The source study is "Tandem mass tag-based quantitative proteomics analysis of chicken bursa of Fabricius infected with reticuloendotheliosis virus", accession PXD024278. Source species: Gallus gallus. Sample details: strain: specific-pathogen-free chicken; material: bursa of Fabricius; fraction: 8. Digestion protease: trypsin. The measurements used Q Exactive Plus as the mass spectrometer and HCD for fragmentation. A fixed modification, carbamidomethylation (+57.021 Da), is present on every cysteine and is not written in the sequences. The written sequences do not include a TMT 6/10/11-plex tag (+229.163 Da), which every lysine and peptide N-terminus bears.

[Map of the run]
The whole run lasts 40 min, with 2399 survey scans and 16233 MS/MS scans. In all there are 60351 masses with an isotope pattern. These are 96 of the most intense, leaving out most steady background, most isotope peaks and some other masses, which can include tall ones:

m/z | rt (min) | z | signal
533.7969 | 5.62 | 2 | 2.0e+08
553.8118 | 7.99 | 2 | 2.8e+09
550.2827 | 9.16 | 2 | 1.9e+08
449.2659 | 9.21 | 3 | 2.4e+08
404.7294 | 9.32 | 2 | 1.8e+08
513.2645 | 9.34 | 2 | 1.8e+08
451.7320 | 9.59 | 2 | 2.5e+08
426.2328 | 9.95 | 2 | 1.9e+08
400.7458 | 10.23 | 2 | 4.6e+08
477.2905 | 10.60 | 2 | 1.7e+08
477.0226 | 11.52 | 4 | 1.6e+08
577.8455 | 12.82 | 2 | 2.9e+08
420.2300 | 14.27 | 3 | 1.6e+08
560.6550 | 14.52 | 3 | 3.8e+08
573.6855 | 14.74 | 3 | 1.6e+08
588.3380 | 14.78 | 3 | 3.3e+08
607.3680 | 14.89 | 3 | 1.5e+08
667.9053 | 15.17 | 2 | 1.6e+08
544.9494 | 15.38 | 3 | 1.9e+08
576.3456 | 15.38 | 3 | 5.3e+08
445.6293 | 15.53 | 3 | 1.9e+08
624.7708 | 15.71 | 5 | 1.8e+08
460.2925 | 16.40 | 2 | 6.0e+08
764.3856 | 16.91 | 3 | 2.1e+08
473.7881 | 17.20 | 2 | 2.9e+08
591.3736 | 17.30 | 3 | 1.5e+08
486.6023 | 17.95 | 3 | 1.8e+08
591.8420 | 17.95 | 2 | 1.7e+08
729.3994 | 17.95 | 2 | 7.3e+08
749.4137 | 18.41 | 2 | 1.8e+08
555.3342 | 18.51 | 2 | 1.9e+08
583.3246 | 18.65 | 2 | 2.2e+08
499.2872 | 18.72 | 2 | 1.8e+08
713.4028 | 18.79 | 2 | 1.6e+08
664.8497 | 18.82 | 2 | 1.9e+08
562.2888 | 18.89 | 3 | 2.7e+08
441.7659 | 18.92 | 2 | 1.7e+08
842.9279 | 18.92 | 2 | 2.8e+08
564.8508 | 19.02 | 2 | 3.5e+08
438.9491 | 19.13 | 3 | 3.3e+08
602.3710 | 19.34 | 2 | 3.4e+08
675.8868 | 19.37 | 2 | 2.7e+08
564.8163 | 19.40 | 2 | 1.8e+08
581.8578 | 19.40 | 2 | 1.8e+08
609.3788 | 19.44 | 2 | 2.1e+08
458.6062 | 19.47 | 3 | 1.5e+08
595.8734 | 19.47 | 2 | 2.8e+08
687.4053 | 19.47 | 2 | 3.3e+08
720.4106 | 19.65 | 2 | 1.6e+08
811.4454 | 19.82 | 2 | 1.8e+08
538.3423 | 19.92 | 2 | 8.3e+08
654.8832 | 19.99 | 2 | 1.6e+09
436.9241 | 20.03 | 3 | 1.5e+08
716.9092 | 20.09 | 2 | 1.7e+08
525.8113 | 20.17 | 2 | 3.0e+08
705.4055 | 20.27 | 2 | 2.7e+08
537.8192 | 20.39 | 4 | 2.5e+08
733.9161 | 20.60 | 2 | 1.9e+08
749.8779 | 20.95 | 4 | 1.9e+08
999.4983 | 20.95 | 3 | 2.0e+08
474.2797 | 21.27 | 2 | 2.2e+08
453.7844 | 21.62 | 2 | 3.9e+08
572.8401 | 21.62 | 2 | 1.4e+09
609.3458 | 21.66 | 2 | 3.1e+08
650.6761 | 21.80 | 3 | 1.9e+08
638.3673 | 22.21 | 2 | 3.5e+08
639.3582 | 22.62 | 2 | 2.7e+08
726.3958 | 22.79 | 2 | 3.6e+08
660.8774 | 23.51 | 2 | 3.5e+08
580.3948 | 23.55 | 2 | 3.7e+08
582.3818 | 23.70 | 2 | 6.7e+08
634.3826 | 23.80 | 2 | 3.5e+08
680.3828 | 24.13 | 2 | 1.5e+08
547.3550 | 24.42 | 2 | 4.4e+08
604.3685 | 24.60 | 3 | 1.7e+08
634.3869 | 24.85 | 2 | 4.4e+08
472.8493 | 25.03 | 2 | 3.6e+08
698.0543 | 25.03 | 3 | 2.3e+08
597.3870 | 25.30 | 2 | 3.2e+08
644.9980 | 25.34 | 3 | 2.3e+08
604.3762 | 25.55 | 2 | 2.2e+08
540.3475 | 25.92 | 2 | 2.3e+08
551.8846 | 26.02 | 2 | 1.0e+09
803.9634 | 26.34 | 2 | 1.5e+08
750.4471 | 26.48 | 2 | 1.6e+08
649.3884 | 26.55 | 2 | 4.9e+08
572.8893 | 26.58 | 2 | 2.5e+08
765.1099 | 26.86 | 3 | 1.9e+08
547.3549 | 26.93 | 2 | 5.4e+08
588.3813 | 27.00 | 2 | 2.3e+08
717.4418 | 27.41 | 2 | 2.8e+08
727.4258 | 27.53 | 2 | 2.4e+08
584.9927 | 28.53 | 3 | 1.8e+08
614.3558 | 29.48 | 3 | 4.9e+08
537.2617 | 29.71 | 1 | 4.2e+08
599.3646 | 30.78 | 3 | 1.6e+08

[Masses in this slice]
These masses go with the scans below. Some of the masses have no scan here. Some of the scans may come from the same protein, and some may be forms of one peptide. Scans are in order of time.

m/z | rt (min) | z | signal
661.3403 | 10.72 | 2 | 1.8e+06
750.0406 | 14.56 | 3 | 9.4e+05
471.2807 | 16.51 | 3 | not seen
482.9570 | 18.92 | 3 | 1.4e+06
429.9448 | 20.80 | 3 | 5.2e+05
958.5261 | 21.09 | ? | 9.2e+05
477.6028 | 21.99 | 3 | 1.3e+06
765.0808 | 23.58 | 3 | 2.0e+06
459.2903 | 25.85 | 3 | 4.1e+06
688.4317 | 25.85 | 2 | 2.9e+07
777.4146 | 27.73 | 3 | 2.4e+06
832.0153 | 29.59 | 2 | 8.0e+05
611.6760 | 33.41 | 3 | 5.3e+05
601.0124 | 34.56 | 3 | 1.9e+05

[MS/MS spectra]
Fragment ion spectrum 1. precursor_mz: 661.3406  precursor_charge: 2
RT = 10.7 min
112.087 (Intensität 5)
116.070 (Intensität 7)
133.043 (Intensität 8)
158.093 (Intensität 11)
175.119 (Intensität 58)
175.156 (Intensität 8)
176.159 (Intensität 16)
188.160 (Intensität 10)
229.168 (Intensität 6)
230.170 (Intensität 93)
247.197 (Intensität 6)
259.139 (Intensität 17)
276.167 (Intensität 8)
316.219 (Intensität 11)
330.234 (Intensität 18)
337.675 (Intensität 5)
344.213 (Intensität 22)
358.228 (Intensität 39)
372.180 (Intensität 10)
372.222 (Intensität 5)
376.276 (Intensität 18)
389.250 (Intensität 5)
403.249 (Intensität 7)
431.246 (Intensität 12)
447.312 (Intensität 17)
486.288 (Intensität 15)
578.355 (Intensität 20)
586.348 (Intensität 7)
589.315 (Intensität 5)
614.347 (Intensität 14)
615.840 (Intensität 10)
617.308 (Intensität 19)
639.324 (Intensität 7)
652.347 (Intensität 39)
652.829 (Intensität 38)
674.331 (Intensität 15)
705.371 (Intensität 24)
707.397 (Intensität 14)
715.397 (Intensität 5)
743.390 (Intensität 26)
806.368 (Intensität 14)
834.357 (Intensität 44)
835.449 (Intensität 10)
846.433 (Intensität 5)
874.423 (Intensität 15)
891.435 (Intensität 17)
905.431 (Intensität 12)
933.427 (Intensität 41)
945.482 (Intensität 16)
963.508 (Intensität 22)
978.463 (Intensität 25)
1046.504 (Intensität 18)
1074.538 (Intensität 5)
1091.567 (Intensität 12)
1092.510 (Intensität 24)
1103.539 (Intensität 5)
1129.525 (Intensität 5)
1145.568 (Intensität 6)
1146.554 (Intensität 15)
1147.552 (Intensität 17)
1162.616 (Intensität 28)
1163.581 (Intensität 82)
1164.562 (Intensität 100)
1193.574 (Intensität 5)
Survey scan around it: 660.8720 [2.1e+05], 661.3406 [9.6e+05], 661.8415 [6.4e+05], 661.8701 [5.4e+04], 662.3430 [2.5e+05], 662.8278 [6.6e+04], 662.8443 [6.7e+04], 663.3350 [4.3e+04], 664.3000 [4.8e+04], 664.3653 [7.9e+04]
Candidate peptides:
  NSGEGCVITR - very high, 99%
Explained peaks: 112.09 = imm. R-NH3; 133.04 = imm. C(cam); 158.09 = y1-NH3; 175.12 = y1; 230.17 = intact tag; 259.14 = y2-NH3; 276.17 = y2; 316.22 = a1; 344.21 = b1; 372.22 = y3-NH3; 389.25 = y3; 403.25 = a2; 431.25 = b2; 589.32 = a4; 617.31 = b4; 652.83 = precursor-NH3++; 674.33 = b5; 705.37 = y6; 806.37 = a6; 834.36 = b6; 891.44 = y8; 905.43 = a7; 933.43 = b7; 978.46 = y9; 1046.50 = b8; 1147.55 = b9

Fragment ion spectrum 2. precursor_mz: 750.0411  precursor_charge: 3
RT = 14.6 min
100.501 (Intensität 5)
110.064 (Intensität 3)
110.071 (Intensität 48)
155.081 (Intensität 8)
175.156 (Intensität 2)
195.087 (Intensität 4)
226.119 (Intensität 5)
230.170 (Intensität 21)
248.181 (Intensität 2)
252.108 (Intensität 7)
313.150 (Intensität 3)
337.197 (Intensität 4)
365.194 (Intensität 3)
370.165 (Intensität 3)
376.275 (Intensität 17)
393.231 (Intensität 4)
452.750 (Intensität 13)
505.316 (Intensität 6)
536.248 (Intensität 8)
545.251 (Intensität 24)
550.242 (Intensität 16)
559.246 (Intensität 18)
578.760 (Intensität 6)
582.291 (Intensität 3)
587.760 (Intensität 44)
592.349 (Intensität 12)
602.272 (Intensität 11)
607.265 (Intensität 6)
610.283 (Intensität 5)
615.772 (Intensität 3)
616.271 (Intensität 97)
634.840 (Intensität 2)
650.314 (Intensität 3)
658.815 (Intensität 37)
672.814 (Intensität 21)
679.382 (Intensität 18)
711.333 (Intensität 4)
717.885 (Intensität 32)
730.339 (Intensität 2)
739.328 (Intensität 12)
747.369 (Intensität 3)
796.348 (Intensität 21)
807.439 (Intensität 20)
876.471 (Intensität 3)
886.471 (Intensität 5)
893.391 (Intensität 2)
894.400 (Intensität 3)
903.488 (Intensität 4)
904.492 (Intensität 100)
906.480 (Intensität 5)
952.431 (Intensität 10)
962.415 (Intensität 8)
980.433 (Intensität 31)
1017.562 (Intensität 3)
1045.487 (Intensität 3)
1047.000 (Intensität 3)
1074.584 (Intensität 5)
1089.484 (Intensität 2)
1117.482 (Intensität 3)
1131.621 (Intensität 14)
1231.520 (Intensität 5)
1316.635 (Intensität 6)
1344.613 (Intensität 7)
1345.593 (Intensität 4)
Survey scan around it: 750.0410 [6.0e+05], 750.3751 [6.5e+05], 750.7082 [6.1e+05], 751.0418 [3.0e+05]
Candidate peptides:
  YGCEGPSHGGLPGASSEK - very high, 99%
Explained peaks: 110.07 = imm. H; 155.08 = int. GP; 195.09 = int. HG; 226.12 = int. PGA; 230.17 = intact tag; 252.11 = int. HGG; 313.15 = int. PGAS; 365.19 = int. HGGL; 376.28 = y1; 393.23 = b1; 452.75 = y7++; 505.32 = y2; 550.24 = b8-H2O++; 559.25 = b8++; 578.76 = b9-H2O++; 582.29 = a3; 587.76 = b9++; 592.35 = y3; 607.27 = b10-H2O++; 610.28 = b3; 616.27 = b10++; 634.84 = y11++; 672.81 = b11++; 679.38 = y4; 711.33 = a4; 717.89 = y13-H2O++; 739.33 = b4; 796.35 = b5; 807.44 = y6; 886.47 = y7-H2O; 893.39 = b6; 894.40 = b6 13C; 904.49 = y7; 952.43 = a7; 962.42 = b7-H2O; 980.43 = b7; 1017.56 = y8; 1074.58 = y9; 1117.48 = b8; 1131.62 = y10; 1231.52 = b10; 1344.61 = b11

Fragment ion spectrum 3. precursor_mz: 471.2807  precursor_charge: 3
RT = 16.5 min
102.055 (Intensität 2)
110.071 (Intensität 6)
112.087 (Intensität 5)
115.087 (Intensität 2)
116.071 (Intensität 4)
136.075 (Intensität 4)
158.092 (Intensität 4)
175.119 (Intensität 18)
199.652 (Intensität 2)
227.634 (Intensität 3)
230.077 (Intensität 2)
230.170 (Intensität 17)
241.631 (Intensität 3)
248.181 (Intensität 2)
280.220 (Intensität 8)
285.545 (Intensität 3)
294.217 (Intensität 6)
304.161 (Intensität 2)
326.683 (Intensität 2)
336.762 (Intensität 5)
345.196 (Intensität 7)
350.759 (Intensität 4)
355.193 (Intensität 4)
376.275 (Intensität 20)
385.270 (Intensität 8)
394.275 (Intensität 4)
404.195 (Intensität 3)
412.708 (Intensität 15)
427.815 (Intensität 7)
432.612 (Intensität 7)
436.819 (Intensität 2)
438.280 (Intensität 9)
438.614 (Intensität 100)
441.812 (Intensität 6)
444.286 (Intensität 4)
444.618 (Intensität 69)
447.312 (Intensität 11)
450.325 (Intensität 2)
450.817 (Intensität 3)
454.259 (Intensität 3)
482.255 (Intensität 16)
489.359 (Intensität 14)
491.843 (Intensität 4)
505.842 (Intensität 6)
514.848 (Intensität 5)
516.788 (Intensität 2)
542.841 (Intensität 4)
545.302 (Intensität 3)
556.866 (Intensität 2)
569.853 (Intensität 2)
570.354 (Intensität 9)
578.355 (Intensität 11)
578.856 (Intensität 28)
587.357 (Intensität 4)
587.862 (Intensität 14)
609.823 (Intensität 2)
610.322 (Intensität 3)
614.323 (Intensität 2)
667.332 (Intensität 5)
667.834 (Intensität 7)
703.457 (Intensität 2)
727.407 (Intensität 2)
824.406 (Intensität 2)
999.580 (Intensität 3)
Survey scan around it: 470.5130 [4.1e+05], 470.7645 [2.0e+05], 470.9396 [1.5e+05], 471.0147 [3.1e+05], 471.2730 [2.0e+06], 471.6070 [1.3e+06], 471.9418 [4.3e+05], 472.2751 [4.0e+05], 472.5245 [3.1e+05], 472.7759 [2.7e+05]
Candidate peptides:
  DHINDVIK - very high, 99%
Explained peaks: 110.07 = imm. H; 230.17 = intact tag; 241.63 = b2++; 345.20 = b1; 355.19 = b4++; 376.28 = y1; 404.20 = b5-NH3++; 412.71 = b5++; 454.26 = a2; 482.26 = b2; 489.36 = y2; 703.46 = y4; 824.41 = b5

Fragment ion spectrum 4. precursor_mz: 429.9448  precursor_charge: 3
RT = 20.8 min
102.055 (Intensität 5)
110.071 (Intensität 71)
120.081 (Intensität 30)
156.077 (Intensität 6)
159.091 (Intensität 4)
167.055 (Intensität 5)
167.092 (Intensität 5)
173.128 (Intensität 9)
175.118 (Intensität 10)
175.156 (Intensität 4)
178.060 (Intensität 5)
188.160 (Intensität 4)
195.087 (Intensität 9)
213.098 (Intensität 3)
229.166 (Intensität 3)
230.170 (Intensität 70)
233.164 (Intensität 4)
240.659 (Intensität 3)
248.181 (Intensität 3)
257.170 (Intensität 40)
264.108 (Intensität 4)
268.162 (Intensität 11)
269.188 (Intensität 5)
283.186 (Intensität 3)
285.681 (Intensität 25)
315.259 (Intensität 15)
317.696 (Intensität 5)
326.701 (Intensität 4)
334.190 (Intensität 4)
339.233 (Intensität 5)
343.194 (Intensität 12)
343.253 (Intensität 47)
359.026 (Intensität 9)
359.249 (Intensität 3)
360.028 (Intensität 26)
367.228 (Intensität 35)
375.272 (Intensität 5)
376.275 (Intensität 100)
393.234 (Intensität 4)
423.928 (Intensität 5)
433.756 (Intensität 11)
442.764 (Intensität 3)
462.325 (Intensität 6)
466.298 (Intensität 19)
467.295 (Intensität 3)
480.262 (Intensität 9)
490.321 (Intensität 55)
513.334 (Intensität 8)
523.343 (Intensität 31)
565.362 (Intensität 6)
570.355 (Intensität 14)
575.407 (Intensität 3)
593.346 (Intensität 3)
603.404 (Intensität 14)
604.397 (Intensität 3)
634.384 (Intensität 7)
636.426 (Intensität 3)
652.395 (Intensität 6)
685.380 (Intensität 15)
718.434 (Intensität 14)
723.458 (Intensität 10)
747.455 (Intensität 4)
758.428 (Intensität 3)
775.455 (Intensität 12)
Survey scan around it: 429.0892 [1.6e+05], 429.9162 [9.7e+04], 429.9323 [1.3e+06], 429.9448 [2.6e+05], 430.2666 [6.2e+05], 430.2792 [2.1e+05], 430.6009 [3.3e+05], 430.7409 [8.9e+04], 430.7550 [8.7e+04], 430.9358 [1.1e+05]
Candidate peptides:
  HVVSIFK - very high, 99%
Explained peaks: 110.07 = imm. H; 120.08 = imm. F; 230.17 = intact tag; 283.19 = b3++; 317.70 = b4-H2O++; 326.70 = b4++; 339.23 = a1; 359.25 = y1-NH3; 367.23 = b1; 376.28 = y1; 466.30 = b2; 523.34 = y2; 565.36 = b3; 634.38 = b4-H2O; 636.43 = y3; 652.40 = b4; 723.46 = y4

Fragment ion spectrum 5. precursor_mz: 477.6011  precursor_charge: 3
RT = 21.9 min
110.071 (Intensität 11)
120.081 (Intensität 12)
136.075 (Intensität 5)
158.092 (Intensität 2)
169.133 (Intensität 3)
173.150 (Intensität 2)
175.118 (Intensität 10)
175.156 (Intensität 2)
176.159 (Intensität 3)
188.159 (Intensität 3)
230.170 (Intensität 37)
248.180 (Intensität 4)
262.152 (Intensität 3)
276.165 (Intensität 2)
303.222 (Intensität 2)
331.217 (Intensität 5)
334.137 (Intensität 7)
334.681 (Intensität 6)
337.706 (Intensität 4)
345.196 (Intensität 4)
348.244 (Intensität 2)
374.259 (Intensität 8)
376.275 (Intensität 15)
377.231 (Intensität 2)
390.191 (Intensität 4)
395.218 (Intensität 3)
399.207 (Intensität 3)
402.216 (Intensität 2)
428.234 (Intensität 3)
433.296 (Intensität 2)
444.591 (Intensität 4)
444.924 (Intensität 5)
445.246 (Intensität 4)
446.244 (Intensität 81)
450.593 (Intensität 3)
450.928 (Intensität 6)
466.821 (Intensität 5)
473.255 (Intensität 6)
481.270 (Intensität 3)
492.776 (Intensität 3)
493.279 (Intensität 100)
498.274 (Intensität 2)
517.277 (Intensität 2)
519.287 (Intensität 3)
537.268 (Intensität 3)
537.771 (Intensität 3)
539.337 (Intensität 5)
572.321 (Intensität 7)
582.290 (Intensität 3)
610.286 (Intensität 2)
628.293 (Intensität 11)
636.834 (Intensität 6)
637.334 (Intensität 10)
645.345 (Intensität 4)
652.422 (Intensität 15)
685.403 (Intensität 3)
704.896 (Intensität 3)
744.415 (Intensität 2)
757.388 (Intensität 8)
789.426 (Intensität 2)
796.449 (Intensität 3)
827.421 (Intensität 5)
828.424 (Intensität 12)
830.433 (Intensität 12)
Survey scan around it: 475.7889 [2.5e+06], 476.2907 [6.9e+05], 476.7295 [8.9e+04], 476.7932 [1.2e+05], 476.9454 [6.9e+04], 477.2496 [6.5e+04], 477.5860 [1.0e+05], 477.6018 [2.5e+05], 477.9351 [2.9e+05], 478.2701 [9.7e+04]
Candidate peptides:
  TDPVDIYK and a sodium ion in place of a proton (+21.982 Da), position not fixed by the fragments - high, 90%
Explained peaks: 136.08 = imm. Y; 230.17 = intact tag; 303.22 = a1; 331.22 = b1; 334.14 = int. PVD(na); 376.28 = y1; 395.22 = y4++; 428.23 = b2-H2O; 446.24 = b2; 493.28 = y6++; 539.34 = y2; 610.29 = int. PVD(na)IY; 652.42 = y3; 789.43 = y4

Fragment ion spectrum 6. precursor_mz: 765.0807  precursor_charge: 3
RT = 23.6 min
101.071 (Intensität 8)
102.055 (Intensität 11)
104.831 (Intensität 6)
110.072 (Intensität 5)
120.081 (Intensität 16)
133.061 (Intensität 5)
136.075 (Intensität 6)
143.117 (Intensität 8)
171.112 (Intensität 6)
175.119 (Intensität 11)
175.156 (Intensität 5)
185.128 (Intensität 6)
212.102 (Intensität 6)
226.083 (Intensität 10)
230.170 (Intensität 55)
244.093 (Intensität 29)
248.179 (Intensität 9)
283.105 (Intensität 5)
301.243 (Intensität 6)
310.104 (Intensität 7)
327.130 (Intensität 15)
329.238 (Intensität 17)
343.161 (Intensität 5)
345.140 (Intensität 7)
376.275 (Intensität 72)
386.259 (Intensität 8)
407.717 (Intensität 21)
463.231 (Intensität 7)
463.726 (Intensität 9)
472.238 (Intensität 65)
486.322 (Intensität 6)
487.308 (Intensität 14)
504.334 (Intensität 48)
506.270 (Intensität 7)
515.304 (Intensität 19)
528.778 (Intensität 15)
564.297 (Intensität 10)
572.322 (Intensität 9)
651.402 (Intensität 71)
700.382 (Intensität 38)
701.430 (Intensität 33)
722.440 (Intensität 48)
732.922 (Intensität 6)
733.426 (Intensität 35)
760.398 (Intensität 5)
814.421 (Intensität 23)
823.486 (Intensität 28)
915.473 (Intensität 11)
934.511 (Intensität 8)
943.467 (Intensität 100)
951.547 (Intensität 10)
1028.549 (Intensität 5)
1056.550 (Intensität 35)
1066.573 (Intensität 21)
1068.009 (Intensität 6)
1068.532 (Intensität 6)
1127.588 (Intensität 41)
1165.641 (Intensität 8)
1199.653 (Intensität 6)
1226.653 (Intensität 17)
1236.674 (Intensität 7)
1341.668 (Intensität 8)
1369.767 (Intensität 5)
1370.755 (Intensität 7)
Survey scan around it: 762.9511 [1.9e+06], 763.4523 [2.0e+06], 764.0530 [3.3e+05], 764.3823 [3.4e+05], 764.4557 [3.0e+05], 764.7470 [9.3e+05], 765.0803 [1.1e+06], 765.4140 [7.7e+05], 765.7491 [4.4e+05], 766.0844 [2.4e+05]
Candidate peptides:
  VGEGQNEIAVDQTAFQK picked at isotope +1 - very high, 99%
Explained peaks: 101.07 = imm. Q; 102.06 = imm. E; 120.08 = imm. F; 143.12 = int. AV-CO; 171.11 = int. AV; 185.13 = int. IA; 226.08 = int. NE-H2O; 230.17 = intact tag; 244.09 = int. NE; 301.24 = a1; 327.13 = int. DQT-H2O; 329.24 = b1; 343.16 = int. VDQ; 345.14 = int. DQT; 376.28 = y1; 386.26 = b2; 486.32 = y2-H2O; 487.31 = a3; 504.33 = y2; 515.30 = b3; 572.32 = b4; 651.40 = y3; 700.38 = b5; 722.44 = y4; 814.42 = b6; 823.49 = y5; 915.47 = a7; 934.51 = y6-NH3; 943.47 = b7; 951.55 = y6; 1028.55 = a8; 1056.55 = b8; 1066.57 = y7; 1127.59 = b9; 1165.64 = y8; 1226.65 = b10; 1236.67 = y9

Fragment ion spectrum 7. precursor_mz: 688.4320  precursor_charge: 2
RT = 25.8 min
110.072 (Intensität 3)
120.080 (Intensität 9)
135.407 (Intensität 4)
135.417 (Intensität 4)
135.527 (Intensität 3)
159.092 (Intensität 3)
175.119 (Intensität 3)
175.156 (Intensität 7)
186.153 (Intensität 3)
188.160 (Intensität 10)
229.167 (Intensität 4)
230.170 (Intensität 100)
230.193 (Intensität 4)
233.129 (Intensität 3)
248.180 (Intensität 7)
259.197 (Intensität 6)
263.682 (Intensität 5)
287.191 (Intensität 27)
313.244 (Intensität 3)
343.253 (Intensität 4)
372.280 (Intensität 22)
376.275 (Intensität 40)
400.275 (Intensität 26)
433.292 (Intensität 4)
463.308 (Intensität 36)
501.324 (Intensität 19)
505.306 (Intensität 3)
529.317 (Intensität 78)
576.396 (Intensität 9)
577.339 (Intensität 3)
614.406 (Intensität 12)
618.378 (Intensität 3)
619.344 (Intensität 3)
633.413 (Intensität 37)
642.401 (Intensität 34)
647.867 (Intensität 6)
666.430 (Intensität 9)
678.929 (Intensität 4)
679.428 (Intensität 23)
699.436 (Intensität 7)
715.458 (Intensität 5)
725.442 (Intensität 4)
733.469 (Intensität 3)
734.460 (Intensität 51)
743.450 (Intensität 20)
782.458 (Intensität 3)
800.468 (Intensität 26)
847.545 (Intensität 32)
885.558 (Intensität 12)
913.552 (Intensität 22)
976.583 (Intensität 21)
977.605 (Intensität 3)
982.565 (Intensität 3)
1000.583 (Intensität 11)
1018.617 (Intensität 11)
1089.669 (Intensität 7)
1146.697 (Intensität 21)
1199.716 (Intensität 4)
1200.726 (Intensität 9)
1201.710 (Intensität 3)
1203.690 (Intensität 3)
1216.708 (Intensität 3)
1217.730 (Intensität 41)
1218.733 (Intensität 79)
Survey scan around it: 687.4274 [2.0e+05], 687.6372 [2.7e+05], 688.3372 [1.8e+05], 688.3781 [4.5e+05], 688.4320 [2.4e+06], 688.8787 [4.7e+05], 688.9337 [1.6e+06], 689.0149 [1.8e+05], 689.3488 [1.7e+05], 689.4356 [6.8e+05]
Candidate peptides:
  GLEITGLSK - very high, 99%
Explained peaks: 230.17 = intact tag; 259.20 = a1; 287.19 = b1; 372.28 = a2; 376.28 = y1; 400.28 = b2; 463.31 = y2; 501.32 = a3; 529.32 = b3; 576.40 = y3; 614.41 = a4; 633.41 = y4; 642.40 = b4; 679.43 = precursor-H2O++; 715.46 = a5; 725.44 = b5-H2O; 734.46 = y5; 743.45 = b5; 782.46 = b6-H2O; 800.47 = b6; 847.55 = y6; 885.56 = a7; 913.55 = b7; 976.58 = y7; 1000.58 = b8; 1089.67 = y8

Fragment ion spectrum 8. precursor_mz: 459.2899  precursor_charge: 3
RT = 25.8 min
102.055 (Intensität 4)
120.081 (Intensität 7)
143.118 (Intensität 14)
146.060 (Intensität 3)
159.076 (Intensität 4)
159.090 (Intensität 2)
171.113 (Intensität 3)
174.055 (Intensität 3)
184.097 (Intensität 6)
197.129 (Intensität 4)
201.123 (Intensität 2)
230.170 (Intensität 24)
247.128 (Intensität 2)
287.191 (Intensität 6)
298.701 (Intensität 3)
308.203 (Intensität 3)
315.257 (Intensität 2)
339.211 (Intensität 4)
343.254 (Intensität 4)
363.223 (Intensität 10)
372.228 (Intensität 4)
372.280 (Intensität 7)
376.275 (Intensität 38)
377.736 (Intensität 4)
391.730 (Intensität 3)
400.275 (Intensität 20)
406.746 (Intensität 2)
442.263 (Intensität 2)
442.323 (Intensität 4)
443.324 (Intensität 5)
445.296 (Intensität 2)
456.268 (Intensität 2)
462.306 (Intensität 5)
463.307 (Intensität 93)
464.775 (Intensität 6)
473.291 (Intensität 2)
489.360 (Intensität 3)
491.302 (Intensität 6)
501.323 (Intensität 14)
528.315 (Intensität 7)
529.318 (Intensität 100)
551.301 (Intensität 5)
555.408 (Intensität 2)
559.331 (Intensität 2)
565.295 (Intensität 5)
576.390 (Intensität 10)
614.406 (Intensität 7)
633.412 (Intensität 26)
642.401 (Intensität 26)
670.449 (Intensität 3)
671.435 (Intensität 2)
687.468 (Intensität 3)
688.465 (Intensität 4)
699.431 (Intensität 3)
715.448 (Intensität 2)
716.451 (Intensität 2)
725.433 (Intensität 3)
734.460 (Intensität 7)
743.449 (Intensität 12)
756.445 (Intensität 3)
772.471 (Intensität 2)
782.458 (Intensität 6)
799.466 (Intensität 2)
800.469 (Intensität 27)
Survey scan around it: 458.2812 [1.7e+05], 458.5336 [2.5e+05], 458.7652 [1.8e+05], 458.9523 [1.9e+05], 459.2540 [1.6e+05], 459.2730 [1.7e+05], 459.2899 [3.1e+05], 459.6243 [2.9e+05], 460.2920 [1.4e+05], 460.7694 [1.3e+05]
The same neutral mass as scan 7, at another charge and at about the same time. The peaks in common include that scan's b4, b5, b6, y1, y2, y3, y4 and y5.
Candidate peptides:
  GLEITGLSK - very high, 99%
Explained peaks: 102.06 = imm. E; 143.12 = int. GL-CO; 159.08 = int. TG; 171.11 = int. GL; 201.12 = int. LS; 230.17 = intact tag; 287.19 = b1; 308.20 = y4-H2O++; 372.28 = a2; 376.28 = y1; 400.28 = b2; 445.30 = y2-H2O; 463.31 = y2; 501.32 = a3; 529.32 = b3; 576.39 = y3; 614.41 = a4; 633.41 = y4; 642.40 = b4; 716.45 = y5-H2O; 725.43 = b5-H2O; 734.46 = y5; 743.45 = b5; 772.47 = a6; 782.46 = b6-H2O; 800.47 = b6

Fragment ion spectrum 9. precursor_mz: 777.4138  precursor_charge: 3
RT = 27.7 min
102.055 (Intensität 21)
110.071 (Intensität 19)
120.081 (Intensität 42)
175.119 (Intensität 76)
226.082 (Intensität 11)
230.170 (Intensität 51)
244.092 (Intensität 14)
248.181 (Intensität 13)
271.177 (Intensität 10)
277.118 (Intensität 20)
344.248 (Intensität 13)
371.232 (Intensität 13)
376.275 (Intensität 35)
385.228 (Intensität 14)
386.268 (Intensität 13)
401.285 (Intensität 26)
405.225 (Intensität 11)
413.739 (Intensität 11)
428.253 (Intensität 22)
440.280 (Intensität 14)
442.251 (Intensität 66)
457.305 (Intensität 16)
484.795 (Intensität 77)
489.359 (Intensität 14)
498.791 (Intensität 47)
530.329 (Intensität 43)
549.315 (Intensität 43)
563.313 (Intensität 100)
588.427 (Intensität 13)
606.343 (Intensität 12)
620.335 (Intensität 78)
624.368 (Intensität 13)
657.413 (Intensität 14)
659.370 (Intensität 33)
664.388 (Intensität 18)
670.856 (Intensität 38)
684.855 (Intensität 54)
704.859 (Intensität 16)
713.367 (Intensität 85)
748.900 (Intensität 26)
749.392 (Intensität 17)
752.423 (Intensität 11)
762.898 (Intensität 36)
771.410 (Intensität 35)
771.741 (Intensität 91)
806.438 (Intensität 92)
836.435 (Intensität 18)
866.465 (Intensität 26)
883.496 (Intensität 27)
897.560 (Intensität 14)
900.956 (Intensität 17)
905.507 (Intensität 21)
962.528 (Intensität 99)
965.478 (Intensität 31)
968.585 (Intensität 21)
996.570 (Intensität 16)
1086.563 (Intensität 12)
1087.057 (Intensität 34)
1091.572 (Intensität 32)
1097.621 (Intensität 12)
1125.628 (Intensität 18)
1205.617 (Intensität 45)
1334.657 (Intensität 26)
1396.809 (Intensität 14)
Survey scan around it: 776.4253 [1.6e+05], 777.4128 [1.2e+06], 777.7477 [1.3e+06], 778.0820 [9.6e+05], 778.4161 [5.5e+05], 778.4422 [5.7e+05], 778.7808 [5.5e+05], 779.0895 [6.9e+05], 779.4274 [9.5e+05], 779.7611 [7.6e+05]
Candidate peptides:
  RAPSQGGLENEGVFEELLR - very high, 99%
Explained peaks: 102.06 = imm. E; 120.08 = imm. F; 175.12 = y1; 226.08 = int. EN-H2O; 230.17 = intact tag; 244.09 = int. EN; 271.18 = y2-NH3; 277.12 = int. FE; 385.23 = b5++; 386.27 = b1; 401.29 = y3; 405.23 = b6-NH3++; 413.74 = b6++; 440.28 = b2-NH3; 442.25 = b7++; 457.31 = b2; 498.79 = b8++; 530.33 = y4; 563.31 = b9++; 620.34 = b10++; 624.37 = b4-NH3; 659.37 = y5; 684.86 = b11++; 704.86 = b12-NH3++; 713.37 = b12++; 752.42 = b5-NH3; 762.90 = b13++; 771.41 = precursor-H2O+++; 771.74 = precursor-NH3+++; 806.44 = y6; 836.44 = b14++; 866.47 = b7-NH3; 883.50 = b7; 900.96 = b15++; 905.51 = y7; 962.53 = y8; 965.48 = b16++; 968.59 = a8; 996.57 = b8; 1091.57 = y9; 1097.62 = a9; 1125.63 = b9; 1205.62 = y10; 1334.66 = y11

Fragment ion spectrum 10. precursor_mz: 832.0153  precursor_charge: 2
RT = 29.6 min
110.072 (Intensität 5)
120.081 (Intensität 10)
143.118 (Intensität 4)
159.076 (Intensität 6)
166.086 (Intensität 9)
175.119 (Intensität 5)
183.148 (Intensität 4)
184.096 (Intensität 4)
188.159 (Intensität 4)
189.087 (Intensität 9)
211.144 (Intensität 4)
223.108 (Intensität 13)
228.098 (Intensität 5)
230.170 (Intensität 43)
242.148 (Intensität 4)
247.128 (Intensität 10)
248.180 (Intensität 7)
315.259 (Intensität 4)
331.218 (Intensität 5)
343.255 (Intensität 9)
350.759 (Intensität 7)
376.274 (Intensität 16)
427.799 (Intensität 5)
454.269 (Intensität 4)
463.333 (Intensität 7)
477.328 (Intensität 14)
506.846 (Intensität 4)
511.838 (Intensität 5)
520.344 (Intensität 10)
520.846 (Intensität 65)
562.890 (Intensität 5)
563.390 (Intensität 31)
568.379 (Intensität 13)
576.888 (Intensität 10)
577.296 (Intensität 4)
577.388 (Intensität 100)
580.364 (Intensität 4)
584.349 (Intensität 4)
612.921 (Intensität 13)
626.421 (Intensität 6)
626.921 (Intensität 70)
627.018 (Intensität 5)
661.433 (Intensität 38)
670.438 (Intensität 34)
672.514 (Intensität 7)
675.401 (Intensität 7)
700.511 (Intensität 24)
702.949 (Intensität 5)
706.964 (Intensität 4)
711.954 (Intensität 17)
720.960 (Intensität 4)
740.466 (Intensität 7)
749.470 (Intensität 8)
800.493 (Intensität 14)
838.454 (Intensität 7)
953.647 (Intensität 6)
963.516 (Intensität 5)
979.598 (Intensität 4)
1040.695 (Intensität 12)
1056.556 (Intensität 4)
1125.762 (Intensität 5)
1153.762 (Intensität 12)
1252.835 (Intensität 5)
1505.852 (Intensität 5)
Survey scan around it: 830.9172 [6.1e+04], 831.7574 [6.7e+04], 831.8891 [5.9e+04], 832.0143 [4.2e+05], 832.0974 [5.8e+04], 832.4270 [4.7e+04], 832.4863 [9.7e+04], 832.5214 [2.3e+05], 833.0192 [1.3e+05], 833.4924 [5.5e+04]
Candidate peptides:
  IKPGVSLVSTGF - high, 95%
Explained peaks: 120.08 = imm. F; 159.08 = int. TG; 166.09 = y1; 189.09 = int. ST; 223.11 = y2; 230.17 = intact tag; 315.26 = a1; 343.26 = b1; 511.84 = b6-H2O++; 520.85 = b6++; 568.38 = b7-H2O++; 577.39 = b7++; 626.92 = b8++; 661.43 = b9-H2O++; 670.44 = b9++; 672.51 = a2; 700.51 = b2; 711.95 = b10-H2O++; 720.96 = b10++; 740.47 = b11-H2O++; 749.47 = b11++; 953.65 = b5; 963.52 = y10; 1040.70 = b6; 1153.76 = b7; 1252.84 = b8

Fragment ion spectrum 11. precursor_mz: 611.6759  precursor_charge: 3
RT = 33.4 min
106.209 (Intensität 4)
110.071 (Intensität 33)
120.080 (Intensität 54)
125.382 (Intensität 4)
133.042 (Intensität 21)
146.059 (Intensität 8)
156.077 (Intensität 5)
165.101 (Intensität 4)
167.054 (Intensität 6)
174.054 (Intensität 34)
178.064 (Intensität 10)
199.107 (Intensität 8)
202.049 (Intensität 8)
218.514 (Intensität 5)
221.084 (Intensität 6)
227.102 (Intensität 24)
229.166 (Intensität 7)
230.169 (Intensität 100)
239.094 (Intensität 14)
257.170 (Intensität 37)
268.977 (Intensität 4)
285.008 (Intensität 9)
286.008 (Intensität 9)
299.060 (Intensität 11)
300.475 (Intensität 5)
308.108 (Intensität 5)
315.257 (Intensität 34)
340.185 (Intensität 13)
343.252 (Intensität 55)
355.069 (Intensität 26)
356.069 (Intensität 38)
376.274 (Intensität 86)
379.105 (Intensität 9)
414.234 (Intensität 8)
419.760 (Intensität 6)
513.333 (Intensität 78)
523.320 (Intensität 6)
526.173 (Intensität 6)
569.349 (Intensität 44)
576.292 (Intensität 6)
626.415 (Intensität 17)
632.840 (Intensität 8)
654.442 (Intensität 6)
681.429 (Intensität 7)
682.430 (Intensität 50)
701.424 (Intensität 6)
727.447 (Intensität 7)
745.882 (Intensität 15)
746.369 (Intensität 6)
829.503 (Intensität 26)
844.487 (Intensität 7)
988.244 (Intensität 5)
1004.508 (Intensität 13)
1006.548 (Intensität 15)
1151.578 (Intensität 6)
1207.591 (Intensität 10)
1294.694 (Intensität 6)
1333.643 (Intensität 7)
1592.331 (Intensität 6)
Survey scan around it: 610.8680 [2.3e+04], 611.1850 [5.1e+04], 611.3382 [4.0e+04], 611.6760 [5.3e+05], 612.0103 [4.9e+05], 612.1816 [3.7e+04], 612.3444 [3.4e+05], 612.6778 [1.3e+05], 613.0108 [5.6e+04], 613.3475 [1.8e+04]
Candidate peptides:
  IPEIFCW(diox)LHK - high, 90%
Explained peaks: 110.07 = imm. H; 120.08 = imm. F; 133.04 = imm. C(cam); 199.11 = int. PE-CO; 227.10 = int. PE; 230.17 = intact tag; 257.17 = y2++; 308.11 = int. FC; 315.26 = a1; 340.19 = int. PEI; 343.25 = b1; 376.27 = y1; 379.11 = int. CW(diox); 414.23 = y4-NH3++; 513.33 = y2; 526.17 = int. FCW(diox); 569.35 = b3; 576.29 = y6++; 626.42 = y3; 632.84 = y7++; 682.43 = b4; 745.88 = y9++; 829.50 = b5; 844.49 = y4; 1004.51 = y5; 1151.58 = y6; 1207.59 = b7

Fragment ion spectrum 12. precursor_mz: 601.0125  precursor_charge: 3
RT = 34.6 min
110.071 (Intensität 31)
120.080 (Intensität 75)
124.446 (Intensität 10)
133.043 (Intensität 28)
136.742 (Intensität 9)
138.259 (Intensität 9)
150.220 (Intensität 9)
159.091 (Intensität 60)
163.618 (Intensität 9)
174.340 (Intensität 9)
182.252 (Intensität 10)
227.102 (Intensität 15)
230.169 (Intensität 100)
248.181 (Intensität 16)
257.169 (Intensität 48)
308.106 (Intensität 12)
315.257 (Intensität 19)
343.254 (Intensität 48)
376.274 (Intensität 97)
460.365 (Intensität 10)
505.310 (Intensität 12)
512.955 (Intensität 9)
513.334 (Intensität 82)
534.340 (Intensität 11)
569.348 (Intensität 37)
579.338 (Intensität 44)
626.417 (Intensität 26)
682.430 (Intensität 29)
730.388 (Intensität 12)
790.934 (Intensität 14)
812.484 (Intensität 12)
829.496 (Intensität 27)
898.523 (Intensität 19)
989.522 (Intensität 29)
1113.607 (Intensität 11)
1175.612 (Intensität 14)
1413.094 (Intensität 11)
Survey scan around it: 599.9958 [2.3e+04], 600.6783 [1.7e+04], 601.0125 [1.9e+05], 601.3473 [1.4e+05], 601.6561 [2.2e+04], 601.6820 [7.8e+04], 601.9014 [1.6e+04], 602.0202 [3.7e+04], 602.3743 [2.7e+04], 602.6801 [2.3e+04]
Compared with scan 11, the neutral mass is about 31.99 Da lighter. Shared peaks include that scan's b1, b3, b4, b5, y1, y2, y2++ and y3. Shifted by that mass: scan 11's b7 to 1175.61, y4 to 812.48.
Candidate peptides:
  IPEIFCWLHK - very high, 99%
Explained peaks: 110.07 = imm. H; 120.08 = imm. F; 133.04 = imm. C(cam); 159.09 = imm. W; 227.10 = int. PE; 230.17 = intact tag; 257.17 = y2++; 308.11 = int. FC; 315.26 = a1; 343.25 = b1; 376.27 = y1; 513.33 = y2; 569.35 = b3; 626.42 = y3; 682.43 = b4; 812.48 = y4; 829.50 = b5; 989.52 = b6; 1175.61 = b7

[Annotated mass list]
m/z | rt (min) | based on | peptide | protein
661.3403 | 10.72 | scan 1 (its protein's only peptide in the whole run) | NSGEGCVITR | ASAH1 (rests on one peptide)
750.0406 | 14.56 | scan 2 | YGCEGPSHGGLPGASSEK | a variant or close relative of NFKB2
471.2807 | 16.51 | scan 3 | DHINDVIK | IQGAP1
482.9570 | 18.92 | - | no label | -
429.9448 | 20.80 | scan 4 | HVVSIFK | FRYL
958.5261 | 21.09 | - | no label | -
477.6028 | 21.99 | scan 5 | TDPVDIYK with a sodium ion in place of a proton (+21.982 Da); the site is not settled | IQGAP1
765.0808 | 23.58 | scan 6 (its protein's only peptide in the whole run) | VGEGQNEIAVDQTAFQK picked at isotope +1 | FANCD2 (rests on one peptide)
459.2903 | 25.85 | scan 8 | GLEITGLSK | GART
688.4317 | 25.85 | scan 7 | GLEITGLSK | GART
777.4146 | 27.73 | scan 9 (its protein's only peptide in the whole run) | RAPSQGGLENEGVFEELLR | FANCD2 (rests on one peptide)
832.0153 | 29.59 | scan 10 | IKPGVSLVSTGF | FRYL
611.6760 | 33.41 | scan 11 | IPEIFCW(diox)LHK | GART
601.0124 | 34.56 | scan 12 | IPEIFCWLHK | GART

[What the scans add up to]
- Scans 3 and 5: 2 peptides of IQ motif containing GTPase activating protein 3 (IQGAP1, A0A8V0WZC4). These scans cover residues 866-873 and 1121-1128 of its 1689 residues.
- Scans 4 and 10: 2 peptides of FRY like transcription coactivator (FRYL, A0A8V0Z3Q1). These scans cover residues 1877-1883 and 3087-3098 of its 3098 residues.
- Scans 6 and 9: 2 peptides of Fanconi anemia group D2 protein (FANCD2, Q68Y81). These scans cover residues 37-55 and 63-79 of its 1439 residues.
- Scans 7, 8, 11 and 12: 2 peptides of Trifunctional purine biosynthetic protein adenosine-3 (GART, P21872). These scans cover residues 351-359 and 708-717 of its 1003 residues.